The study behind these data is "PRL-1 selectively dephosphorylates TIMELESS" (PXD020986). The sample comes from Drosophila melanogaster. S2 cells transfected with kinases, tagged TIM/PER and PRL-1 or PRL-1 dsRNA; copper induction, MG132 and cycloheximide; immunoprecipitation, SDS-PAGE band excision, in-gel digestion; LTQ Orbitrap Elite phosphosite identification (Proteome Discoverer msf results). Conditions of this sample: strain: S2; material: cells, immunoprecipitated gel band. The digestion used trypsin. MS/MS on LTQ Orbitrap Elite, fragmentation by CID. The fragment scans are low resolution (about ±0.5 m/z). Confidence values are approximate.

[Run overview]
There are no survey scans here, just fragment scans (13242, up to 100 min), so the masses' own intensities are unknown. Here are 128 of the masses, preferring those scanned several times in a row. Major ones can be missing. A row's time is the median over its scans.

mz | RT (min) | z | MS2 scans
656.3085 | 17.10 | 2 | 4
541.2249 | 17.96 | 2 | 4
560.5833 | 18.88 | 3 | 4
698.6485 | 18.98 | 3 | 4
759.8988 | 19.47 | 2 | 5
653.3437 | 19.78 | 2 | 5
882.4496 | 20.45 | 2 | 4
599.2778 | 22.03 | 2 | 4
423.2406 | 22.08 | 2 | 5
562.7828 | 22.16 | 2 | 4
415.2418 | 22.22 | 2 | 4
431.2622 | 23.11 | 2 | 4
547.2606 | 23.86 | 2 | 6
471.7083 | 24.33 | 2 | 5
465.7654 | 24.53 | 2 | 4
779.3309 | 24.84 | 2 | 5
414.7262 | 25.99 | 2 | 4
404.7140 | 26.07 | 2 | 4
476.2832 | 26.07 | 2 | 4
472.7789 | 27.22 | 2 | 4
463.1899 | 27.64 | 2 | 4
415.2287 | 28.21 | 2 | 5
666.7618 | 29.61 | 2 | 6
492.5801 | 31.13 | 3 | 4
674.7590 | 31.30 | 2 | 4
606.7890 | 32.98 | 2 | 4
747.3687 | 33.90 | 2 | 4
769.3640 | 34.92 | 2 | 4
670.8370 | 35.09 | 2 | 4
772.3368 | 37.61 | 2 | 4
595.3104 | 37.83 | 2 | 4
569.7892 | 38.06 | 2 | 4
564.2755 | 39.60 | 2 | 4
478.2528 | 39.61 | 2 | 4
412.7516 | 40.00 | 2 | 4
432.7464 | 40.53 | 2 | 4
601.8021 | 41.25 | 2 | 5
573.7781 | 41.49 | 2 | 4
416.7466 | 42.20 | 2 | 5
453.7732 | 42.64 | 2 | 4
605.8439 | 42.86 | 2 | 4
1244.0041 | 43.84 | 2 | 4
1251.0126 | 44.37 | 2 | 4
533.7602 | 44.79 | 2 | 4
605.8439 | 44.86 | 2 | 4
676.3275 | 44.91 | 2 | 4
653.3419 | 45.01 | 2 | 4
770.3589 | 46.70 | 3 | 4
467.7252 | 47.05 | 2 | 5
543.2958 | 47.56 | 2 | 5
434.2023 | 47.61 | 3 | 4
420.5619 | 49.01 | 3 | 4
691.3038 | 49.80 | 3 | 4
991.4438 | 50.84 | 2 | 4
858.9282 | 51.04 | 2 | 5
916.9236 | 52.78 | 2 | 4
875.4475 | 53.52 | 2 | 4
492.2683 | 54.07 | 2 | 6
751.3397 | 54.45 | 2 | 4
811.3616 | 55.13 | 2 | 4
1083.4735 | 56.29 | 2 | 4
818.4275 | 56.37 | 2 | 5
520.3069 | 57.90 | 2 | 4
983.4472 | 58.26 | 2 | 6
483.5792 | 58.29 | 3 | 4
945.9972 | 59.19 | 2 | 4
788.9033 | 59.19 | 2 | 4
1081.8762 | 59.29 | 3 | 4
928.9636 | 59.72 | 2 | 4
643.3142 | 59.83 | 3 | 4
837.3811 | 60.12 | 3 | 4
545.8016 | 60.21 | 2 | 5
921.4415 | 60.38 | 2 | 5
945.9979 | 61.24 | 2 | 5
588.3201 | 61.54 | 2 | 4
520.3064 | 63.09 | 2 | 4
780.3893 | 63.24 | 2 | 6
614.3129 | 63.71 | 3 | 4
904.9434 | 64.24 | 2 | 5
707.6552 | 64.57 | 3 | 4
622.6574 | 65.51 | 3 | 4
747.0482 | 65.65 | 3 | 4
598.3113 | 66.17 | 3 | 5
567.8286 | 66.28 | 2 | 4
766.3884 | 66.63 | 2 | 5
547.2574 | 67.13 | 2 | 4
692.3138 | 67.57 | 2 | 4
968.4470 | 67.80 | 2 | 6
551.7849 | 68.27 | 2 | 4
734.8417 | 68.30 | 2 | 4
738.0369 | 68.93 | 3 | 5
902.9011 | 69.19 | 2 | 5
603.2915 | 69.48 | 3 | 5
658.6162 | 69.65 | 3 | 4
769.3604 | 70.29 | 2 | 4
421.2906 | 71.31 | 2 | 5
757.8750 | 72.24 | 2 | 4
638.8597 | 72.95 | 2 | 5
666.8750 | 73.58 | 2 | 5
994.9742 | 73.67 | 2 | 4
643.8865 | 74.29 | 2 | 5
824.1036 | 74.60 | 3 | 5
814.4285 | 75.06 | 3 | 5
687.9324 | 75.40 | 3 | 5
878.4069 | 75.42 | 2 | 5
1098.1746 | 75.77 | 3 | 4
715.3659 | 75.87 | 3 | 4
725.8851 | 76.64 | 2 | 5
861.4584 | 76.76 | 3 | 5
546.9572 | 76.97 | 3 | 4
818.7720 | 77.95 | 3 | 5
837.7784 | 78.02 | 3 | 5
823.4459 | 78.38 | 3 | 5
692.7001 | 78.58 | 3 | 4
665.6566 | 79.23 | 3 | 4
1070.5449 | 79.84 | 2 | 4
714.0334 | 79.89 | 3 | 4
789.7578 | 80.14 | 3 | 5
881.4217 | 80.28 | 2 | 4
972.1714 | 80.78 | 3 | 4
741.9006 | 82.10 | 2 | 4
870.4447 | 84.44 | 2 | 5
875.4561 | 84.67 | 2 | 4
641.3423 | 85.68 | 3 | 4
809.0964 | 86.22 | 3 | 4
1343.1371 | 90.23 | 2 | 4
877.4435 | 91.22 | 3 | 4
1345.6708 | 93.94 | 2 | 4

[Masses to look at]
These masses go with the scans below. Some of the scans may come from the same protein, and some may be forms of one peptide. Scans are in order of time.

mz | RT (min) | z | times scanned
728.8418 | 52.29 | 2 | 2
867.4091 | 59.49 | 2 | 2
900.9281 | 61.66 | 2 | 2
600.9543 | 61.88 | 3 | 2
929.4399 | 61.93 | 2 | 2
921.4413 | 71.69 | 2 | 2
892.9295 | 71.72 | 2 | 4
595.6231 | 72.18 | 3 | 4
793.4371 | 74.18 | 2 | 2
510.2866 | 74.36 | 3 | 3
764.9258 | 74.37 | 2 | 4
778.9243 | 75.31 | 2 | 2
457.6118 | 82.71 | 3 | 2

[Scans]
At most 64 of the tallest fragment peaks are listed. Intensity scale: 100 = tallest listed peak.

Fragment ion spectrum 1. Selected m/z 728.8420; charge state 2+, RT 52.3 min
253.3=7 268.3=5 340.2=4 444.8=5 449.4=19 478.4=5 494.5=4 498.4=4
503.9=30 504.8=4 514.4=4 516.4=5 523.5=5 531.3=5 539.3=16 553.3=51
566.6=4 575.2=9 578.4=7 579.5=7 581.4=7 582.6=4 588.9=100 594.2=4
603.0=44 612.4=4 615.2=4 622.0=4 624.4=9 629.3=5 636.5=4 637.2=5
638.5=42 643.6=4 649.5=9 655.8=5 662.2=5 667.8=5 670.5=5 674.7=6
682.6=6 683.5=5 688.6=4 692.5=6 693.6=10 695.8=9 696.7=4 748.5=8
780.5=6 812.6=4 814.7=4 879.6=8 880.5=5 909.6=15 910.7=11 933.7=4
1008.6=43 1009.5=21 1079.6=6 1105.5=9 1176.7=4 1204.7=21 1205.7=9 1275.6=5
Annotation: y2 +AY (253.3) | y4 +PV (449.4) | y5 +E (578.4) | b5 (498.4) | b7 +HI (748.5) | b8 +M (879.6) | b9 +E (1008.6) | b10 +P (1105.5) | b10^2+ (553.3) | b11 +V (1204.7) | b11^2+ (603.0) | b12 +A (1275.6) | b12^2+ (638.5) | a11 (1176.7) | b8 iso1 (880.5) | b9 iso1 (1009.5) | b11 iso1 (1205.7)
Possible identities:
#1 VPEGDHIMEPVAY (99%)
Source protein: Protein timeless (tim, P49021)

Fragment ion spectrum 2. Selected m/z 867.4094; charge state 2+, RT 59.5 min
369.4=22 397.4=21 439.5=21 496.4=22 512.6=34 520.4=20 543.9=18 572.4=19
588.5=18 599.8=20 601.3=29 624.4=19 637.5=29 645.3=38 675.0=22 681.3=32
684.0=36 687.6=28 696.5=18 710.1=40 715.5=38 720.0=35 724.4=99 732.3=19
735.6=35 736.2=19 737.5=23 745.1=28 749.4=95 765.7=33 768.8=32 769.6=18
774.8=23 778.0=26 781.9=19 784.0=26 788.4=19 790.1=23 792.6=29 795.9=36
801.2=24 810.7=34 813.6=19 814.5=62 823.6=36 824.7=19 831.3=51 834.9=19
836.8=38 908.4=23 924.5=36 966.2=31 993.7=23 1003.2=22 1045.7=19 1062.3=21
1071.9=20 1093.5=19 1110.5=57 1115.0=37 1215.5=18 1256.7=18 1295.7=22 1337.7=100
Annotation: y4 (439.5) | y6 +EQ (696.5) | y8 +NN (924.5) | y9 +W (1110.5) | y11 +VQ (1337.7) | b4 (397.4) | b5 +V (496.4) | b6 +Q (624.4) | b11 (1295.7) | y9-17 (1093.5) | b7-18 (792.6) | a4 (369.4) | b7 or y7 (810.7)
Possible identities:
#1 SIPVVQWNNEQSTTM (95%)
Source protein: Protein timeless (tim, P49021)

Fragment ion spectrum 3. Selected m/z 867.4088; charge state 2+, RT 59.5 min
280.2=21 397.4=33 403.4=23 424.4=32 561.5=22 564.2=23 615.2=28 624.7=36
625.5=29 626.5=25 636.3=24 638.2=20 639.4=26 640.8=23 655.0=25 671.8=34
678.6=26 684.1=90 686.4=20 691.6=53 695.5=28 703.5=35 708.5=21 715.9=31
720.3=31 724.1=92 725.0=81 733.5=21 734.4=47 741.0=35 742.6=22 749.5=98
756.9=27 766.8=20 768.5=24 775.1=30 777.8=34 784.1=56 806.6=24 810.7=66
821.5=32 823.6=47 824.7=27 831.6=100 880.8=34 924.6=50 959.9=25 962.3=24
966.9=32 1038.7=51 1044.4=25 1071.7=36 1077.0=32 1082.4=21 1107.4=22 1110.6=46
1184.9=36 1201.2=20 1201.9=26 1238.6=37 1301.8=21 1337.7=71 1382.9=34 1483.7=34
Same precursor as scan 2 and at about the same time. Shared peaks include scan 2's b4, b6, y8, y9 and y11.
Annotation: y8 (924.6) | y9 +W (1110.6) | y10 +Q (1238.6) | y11 +V (1337.7) | b4 (397.4) | b6 +VQ (624.7) | b9 +WNN (1038.7) | b12 +EQS (1382.9) | b13 +T (1483.7) | y6-18 (678.6) | b3-18 (280.2) | b7 or y7 (810.7)
Possible identities:
#1 SIPVVQWNNEQSTTM (98%)
Source protein: Protein timeless (tim, P49021)

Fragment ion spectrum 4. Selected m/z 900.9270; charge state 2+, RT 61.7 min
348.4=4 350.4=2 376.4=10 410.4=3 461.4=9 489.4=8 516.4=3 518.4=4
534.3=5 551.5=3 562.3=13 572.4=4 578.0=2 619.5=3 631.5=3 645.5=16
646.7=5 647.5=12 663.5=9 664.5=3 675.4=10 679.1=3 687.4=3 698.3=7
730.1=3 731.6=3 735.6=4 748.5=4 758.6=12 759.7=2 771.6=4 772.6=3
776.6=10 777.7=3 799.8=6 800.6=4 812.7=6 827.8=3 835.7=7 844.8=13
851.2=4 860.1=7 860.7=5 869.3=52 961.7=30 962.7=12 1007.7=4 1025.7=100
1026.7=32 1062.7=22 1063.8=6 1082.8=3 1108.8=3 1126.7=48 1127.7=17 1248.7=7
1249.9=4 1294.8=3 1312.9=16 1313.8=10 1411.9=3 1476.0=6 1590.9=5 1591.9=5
Annotation: y5 (551.5) | y7 +TM[+15.9949] (799.8) | y9 +PE (1025.7) | y10 +T (1126.7) | y11 +W (1312.9) | y12 +Y (1476.0) | y13 +D (1590.9) | y14^2+ +P (844.8) | b4 (489.4) | b5 +W (675.4) | b6 +T (776.6) | y9-18 (1007.7) | y10-18 (1108.8) | y11-18 (1294.8) | b6-18 (758.6) | a4 (461.4) | a5 (647.5) | a6 (748.5) | b6-18 iso1 (759.7) | b6 iso1 (777.7) | y9 iso1 (1026.7) | y10 iso1 (1127.7) | y11 iso1 (1313.8) | y13 iso1 (1591.9)
Possible identities:
#1 IPDYWTPETM[+15.9949]YGLAK (99%)
Source protein: Protein timeless (tim, P49021)

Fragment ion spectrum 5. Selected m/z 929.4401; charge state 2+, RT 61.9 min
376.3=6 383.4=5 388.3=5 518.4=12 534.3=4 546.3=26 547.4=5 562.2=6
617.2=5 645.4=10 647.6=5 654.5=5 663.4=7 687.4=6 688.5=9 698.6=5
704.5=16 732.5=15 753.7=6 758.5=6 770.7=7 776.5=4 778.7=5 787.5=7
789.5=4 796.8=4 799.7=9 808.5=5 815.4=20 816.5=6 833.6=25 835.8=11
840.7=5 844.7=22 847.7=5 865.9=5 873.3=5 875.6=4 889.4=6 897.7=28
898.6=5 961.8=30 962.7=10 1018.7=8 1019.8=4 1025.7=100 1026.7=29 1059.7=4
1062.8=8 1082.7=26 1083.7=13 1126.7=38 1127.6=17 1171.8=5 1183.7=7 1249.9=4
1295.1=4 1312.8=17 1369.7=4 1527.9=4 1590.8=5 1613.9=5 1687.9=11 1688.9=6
Compared with scan 4, this peptide measures about 57.03 Da heavier. Recurring here: scan 4's y7, y9, y10, y11, y13 and y14^2+. Moved by the same mass: that scan's b4 to 546.3, b5 to 732.5, b6 to 833.6.
Annotation: y4 (388.3) | y6 +M[+15.9949]Y (698.6) | y7 +T (799.7) | y9 +PE (1025.7) | y10 +T (1126.7) | y11 +W (1312.8) | y13 +DY (1590.8) | y14 +P (1687.9) | y14^2+ (844.7) | b3 +[+57.0215]-IPD (383.4) | b4 +Y (546.3) | b5 +W (732.5) | b6 +T (833.6) | b8 +PE (1059.7) | b12 (1527.9) | y14-18^2+ (835.8) | a4 (518.4) | a5 (704.5) | b4 iso1 (547.4) | y9 iso1 (1026.7) | y10 iso1 (1127.6) | y14 iso1 (1688.9)
Possible identities:
#1 [+57.0215]-IPDYWTPETM[+15.9949]YGLAK (85%)
Source protein: Protein timeless (tim, P49021)

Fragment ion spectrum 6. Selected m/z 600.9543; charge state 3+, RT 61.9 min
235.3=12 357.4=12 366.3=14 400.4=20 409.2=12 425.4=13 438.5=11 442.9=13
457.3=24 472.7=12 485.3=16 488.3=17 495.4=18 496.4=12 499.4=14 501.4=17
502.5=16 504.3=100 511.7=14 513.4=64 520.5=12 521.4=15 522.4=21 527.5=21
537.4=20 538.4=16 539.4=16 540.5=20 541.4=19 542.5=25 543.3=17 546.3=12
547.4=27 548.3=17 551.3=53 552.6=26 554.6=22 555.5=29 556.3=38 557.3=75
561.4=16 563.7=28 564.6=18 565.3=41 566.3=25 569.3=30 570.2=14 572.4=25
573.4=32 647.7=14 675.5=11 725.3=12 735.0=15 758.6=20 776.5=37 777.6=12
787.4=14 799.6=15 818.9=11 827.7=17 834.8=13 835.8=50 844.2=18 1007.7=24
Annotation: y5 (551.3) | y7^2+ +TM[+15.9949] (400.4) | y9^2+ +PE (513.4) | y10^2+ +T (563.7) | b6 (776.5) | b9^2+ +PET (552.6) | b6 iso1 (777.6)
Possible identities:
#1 IPDYWTPETM[+15.9949]YGLAK (90%)
Source protein: Protein timeless (tim, P49021)

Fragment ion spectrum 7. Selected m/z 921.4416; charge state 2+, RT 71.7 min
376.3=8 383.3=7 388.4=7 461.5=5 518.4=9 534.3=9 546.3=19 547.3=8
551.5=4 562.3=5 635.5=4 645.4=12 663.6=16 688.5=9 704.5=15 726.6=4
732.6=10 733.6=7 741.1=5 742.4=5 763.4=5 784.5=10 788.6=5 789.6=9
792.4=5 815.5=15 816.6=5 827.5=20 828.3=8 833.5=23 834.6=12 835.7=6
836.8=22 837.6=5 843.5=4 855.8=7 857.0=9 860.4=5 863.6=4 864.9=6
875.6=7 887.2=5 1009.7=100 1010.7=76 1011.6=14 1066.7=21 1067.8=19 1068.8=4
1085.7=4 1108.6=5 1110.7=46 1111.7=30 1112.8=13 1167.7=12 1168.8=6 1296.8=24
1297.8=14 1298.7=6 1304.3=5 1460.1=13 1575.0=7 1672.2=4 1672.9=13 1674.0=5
Relative to scan 5, this peptide measures about 16.00 Da lighter. Shared peaks include scan 5's b3, b4, b5, b6 and y4. Shifted by that mass, divided by the ion's charge: scan 5's y9 to 1009.7, y10 to 1110.7, y11 to 1296.8, y13 to 1575.0, y14^2+ to 836.8.
Annotation: y4 (388.4) | y5 +Y (551.5) | y9 (1009.7) | y10 +T (1110.7) | y11 +W (1296.8) | y13 +DY (1575.0) | y14^2+ +P (836.8) | b3 +[+57.0215]-IPD (383.3) | b4 +Y (546.3) | b5 +W (732.6) | b6 +T (833.5) | y14-18^2+ (827.5) | b6-18 (815.5) | a4 (518.4) | a5 (704.5) | b4 iso1 (547.3) | b6-18 iso1 (816.6) | b6 iso1 (834.6) | y9 iso1 (1010.7) | y10 iso1 (1111.7) | y11 iso1 (1297.8)
Possible identities:
#1 [+57.0215]-IPDYWTPETMYGLAK (60%)
#2 IPD[+57.0215]YWTPETMYGLAK (25%)
These differ only in where the modification sits.
Source protein: Protein timeless (tim, P49021)

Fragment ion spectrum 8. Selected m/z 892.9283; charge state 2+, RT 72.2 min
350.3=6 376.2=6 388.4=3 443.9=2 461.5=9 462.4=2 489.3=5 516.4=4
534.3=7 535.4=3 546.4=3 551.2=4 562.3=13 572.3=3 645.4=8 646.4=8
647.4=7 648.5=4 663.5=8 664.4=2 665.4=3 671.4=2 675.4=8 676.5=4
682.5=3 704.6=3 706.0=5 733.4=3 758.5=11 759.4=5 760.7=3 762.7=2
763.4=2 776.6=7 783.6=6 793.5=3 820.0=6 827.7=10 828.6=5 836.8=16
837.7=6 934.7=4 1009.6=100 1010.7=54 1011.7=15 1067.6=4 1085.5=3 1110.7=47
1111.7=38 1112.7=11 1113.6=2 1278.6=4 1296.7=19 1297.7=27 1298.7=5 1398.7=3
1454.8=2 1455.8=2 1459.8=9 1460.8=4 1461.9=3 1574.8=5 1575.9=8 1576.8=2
Relative to scan 4, the neutral mass is about 16.00 Da lighter. Shared peaks include scan 4's b4, b5 and b6. Shifted by that mass: scan 4's y7 to 783.6, y9 to 1009.6, y10 to 1110.7, y11 to 1296.7, y12 to 1459.8.
Annotation: y4 (388.4) | y6 +MY (682.5) | y7 +T (783.6) | y9 +PE (1009.6) | y10 +T (1110.7) | y11 +W (1296.7) | y12 +Y (1459.8) | y13 +D (1574.8) | y14^2+ +P (836.8) | b4 (489.3) | b5 +W (675.4) | b6 +T (776.6) | b12 (1454.8) | y5-17 (534.3) | y6-17 (665.4) | y14-18^2+ (827.7) | b6-18 (758.5) | b9-18 (1085.5) | a4 (461.5) | y5-17 iso1 (535.4) | b5 iso1 (676.5) | y9 iso1 (1010.7) | y10 iso1 (1111.7) | b12 iso1 (1455.8) | y12 iso1 (1460.8)
Possible identities:
#1 IPDYWTPETMYGLAK (99%)
Source protein: Protein timeless (tim, P49021)

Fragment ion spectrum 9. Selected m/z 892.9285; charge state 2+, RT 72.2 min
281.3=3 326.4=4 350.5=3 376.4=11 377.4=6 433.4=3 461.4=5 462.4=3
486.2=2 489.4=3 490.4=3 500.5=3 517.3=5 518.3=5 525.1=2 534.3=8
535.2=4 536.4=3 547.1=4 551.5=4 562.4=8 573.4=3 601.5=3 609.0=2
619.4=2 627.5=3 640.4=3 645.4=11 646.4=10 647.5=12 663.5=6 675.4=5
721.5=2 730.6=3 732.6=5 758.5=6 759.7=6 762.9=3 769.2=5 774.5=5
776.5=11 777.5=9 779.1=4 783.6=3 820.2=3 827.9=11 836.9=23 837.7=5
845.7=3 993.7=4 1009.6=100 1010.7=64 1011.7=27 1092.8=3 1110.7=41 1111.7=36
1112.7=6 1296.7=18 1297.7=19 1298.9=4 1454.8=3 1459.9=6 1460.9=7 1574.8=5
The same precursor as scan 8 and at about the same time. The peaks in common include that scan's b12, y7, y9, y10, y11, y12, y13 and y14^2+.
Annotation: y5 (551.5) | y7 +TM (783.6) | y9 +PE (1009.6) | y10 +T (1110.7) | y11 +W (1296.7) | y12 +Y (1459.9) | y12^2+ (730.6) | y13 +D (1574.8) | y14^2+ +P (836.9) | b3 +IPD (326.4) | b4 +Y (489.4) | b5 +W (675.4) | b6 +T (776.5) | b12 (1454.8) | y5-17 (534.3) | b6-18 (758.5) | a4 (461.4) | a5 (647.5) | y9 iso1 (1010.7) | y10 iso1 (1111.7) | y12 iso1 (1460.9)
Possible identities:
#1 IPDYWTPETMYGLAK (99%)
Source protein: Protein timeless (tim, P49021)

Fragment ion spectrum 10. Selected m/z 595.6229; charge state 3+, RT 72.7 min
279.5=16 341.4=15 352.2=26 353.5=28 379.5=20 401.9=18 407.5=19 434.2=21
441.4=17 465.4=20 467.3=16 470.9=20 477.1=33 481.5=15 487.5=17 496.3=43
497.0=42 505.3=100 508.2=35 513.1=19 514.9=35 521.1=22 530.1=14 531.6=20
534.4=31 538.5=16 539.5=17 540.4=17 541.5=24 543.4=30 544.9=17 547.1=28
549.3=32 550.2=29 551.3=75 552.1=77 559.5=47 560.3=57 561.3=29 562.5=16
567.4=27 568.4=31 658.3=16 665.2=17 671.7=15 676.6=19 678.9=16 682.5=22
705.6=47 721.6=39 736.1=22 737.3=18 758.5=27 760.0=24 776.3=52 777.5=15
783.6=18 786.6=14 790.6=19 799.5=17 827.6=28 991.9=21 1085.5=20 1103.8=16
Same neutral mass as scan 9, at another charge and at about the same time. Shared peaks include that scan's b6, y5 and y7.
Annotation: y5 (551.3) | y6 +M (682.5) | y7 +T (783.6) | y9^2+ +PE (505.3) | b6 (776.3) | b9^2+ +PET (552.1) | b9-18^2+ (543.4)
Possible identities:
#1 IPDYWTPETMYGLAK (90%)
Source protein: Protein timeless (tim, P49021)

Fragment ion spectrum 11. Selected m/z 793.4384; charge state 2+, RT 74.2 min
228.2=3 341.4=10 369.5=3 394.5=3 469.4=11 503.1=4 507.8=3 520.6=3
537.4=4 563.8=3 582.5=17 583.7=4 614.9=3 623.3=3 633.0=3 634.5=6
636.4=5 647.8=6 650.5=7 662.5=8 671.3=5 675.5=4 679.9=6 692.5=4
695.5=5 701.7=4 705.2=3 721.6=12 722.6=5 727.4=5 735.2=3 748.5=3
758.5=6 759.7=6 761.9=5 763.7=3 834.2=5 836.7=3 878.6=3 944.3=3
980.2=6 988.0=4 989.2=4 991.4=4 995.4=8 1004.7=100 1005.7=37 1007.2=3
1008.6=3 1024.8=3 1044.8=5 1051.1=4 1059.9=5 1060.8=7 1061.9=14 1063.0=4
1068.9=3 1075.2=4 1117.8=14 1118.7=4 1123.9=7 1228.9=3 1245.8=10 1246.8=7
Annotation: y6 (650.5) | y7 +A (721.6) | y8 +D (836.7) | y10 +PA (1004.7) | y11 +L (1117.8) | y12 +Q (1245.8) | b3 +[+57.0215]-LGI (341.4) | b4 +Q (469.4) | b5 +L (582.5) | b6-17 (662.5) | b5 iso1 (583.7) | y10 iso1 (1005.7) | y11 iso1 (1118.7) | y12 iso1 (1246.8)
Possible identities:
#1 [+57.0215]-LGIQLPADAGSIFAR (75%)
Source protein: Protein timeless (tim, P49021), if the peptide is right

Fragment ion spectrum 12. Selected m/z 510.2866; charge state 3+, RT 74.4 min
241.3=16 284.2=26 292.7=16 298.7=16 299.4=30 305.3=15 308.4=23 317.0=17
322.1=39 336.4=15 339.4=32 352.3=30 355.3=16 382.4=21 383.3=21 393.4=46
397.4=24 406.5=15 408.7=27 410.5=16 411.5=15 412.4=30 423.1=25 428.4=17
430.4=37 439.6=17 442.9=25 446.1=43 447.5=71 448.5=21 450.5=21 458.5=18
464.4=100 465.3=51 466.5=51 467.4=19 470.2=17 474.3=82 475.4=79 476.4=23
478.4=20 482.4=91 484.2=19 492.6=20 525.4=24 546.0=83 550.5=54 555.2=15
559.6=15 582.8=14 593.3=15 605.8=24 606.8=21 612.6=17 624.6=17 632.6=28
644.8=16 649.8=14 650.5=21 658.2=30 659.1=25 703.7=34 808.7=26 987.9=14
Annotation: y3 +FAR (393.4) | y5 +SI (593.3) | y6 +G (650.5) | y11^2+ (559.6) | b3 +LGI (284.2) | b4 +Q (412.4) | b5 +L (525.4) | b8 +PAD (808.7) | y6-18 (632.6)
Possible identities:
#1 LGIQLPADAGSIFAR (95%)
Source protein: Protein timeless (tim, P49021)

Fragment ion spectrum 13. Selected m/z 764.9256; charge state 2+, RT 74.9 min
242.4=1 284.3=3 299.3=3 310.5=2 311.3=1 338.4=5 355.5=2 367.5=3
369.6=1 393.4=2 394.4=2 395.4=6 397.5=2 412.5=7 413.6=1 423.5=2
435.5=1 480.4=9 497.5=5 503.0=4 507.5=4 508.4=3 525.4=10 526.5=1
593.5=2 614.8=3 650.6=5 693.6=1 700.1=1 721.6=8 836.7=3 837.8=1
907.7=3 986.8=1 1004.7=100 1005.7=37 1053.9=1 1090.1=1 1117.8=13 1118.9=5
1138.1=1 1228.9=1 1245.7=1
The same neutral mass as scan 12, in a different charge state and at about the same time. The peaks in common include that scan's b3, b4, b5, y3 and y6.
Annotation: y3 +FAR (393.4) | y6 +GSI (650.6) | y7 +A (721.6) | y8 +D (836.7) | y9 +A (907.7) | y10 +P (1004.7) | y10^2+ (503.0) | y11 +L (1117.8) | b3 +LGI (284.3) | b4 +Q (412.5) | b5 +L (525.4) | b7 +PA (693.6) | b4-17 (395.4) | b5-18 (507.5) | a5 (497.5) | b4 iso1 (413.6) | b5 iso1 (526.5) | y8 iso1 (837.8) | y10 iso1 (1005.7)
Possible identities:
#1 LGIQLPADAGSIFAR (99%)
Source protein: Protein timeless (tim, P49021)

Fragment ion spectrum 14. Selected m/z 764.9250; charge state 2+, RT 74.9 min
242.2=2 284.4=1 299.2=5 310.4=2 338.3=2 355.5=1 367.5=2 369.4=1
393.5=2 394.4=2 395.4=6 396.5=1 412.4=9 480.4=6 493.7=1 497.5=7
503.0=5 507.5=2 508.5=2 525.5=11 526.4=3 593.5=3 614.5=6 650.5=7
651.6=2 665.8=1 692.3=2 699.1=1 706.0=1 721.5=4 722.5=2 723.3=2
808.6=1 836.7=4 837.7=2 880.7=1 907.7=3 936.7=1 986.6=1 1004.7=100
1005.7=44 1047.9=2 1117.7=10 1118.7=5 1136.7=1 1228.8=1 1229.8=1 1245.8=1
Same precursor as scan 13 and at about the same time. Shared peaks include that scan's y3, y6, y7, y8, y9, y10, y10^2+ and y11.
Annotation: y3 +FAR (393.5) | y5 +SI (593.5) | y6 +G (650.5) | y7 +A (721.5) | y8 +D (836.7) | y9 +A (907.7) | y10 +P (1004.7) | y10^2+ (503.0) | y11 +L (1117.7) | b4 (412.4) | b5 +L (525.5) | b8 +PAD (808.6) | b10 +AG (936.7) | y12-18^2+ (614.5) | b4-17 (395.4) | b5-18 (507.5) | b5-17 (508.5) | a5 (497.5) | b4-17 iso1 (396.5) | b5 iso1 (526.4) | y6 iso1 (651.6) | y7 iso1 (722.5) | y8 iso1 (837.7) | y10 iso1 (1005.7) | y11 iso1 (1118.7)
Possible identities:
#1 LGIQLPADAGSIFAR (99%)
Source protein: Protein timeless (tim, P49021)

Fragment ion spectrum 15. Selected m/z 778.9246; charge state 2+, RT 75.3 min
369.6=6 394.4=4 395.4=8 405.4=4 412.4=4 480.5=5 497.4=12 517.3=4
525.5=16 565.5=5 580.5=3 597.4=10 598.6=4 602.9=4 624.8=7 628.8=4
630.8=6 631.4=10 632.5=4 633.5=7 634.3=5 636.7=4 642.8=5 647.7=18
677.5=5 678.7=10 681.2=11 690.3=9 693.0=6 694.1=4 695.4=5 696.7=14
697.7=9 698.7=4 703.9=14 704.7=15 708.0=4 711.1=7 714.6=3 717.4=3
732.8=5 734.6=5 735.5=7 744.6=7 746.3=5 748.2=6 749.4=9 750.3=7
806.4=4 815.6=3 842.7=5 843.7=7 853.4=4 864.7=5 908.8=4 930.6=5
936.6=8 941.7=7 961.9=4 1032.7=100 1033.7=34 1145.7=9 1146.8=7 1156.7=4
Against scan 12, the neutral mass is about 28.00 Da heavier. Shared peaks include scan 12's b4 and b5. Moved by the same mass: scan 12's y6 to 678.7.
Annotation: y6 (678.7) | y7 +A (749.4) | y8 +D (864.7) | y10 +PA (1032.7) | y11 +L (1145.7) | b4 (412.4) | b5 +L (525.5) | b10 (936.6) | b4-18 (394.4) | b4-17 (395.4) | a5 (497.4) | y10 iso1 (1033.7)
Possible identities:
#1 LGIQLPADAGS[+27.9949]IFAR (85%)
Source protein: Protein timeless (tim, P49021)

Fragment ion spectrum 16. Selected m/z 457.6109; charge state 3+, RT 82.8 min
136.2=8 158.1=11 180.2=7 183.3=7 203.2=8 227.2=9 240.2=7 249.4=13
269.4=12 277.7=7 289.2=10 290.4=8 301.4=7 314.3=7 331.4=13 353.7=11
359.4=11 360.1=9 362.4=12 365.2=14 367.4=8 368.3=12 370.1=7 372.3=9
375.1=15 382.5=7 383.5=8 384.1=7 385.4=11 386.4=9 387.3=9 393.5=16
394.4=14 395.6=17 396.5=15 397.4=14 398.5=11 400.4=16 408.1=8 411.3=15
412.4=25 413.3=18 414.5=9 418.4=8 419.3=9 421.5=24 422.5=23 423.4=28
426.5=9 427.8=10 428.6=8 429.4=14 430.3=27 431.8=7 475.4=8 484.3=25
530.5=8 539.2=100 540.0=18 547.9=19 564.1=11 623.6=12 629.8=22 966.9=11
Annotation: y5 (623.6) | y9^2+ (547.9) | y10^2+ +Y (629.8) | b4-18 or y8^2+ (484.3) | y9-18^2+ or y9-17^2+ (539.2) | immonium Y (136.2)
Possible identities:
#1 LYQPFVLLLHK (95%)
Source protein: Protein timeless (tim, P49021)

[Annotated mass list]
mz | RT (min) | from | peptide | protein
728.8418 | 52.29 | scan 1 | VPEGDHIMEPVAY | tim
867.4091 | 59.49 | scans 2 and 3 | SIPVVQWNNEQSTTM | tim
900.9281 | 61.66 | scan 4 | IPDYWTPETM[+15.9949]YGLAK | tim
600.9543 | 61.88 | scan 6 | IPDYWTPETM[+15.9949]YGLAK | tim
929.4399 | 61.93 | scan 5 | [+57.0215]-IPDYWTPETM[+15.9949]YGLAK | tim
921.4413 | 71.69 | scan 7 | [+57.0215]-IPDYWTPETMYGLAK (site uncertain) | tim
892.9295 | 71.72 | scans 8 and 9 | IPDYWTPETMYGLAK | tim
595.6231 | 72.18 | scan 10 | IPDYWTPETMYGLAK | tim
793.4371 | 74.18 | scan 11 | [+57.0215]-LGIQLPADAGSIFAR (uncertain) | tim, if the peptide is right
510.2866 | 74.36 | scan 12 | LGIQLPADAGSIFAR | tim
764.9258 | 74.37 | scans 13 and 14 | LGIQLPADAGSIFAR | tim
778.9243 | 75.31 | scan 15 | LGIQLPADAGS[+27.9949]IFAR | tim
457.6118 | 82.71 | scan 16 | LYQPFVLLLHK | tim

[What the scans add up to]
- Scans 1, 2, 3, 4, 5, 6, 7, 8, 9, 10, 12, 13, 14, 15 and 16: 5 peptides of Protein timeless (tim, P49021). These scans cover residues 1031-1043 and 1051-1106 of its 1398 residues. Scan 11 may belong here too.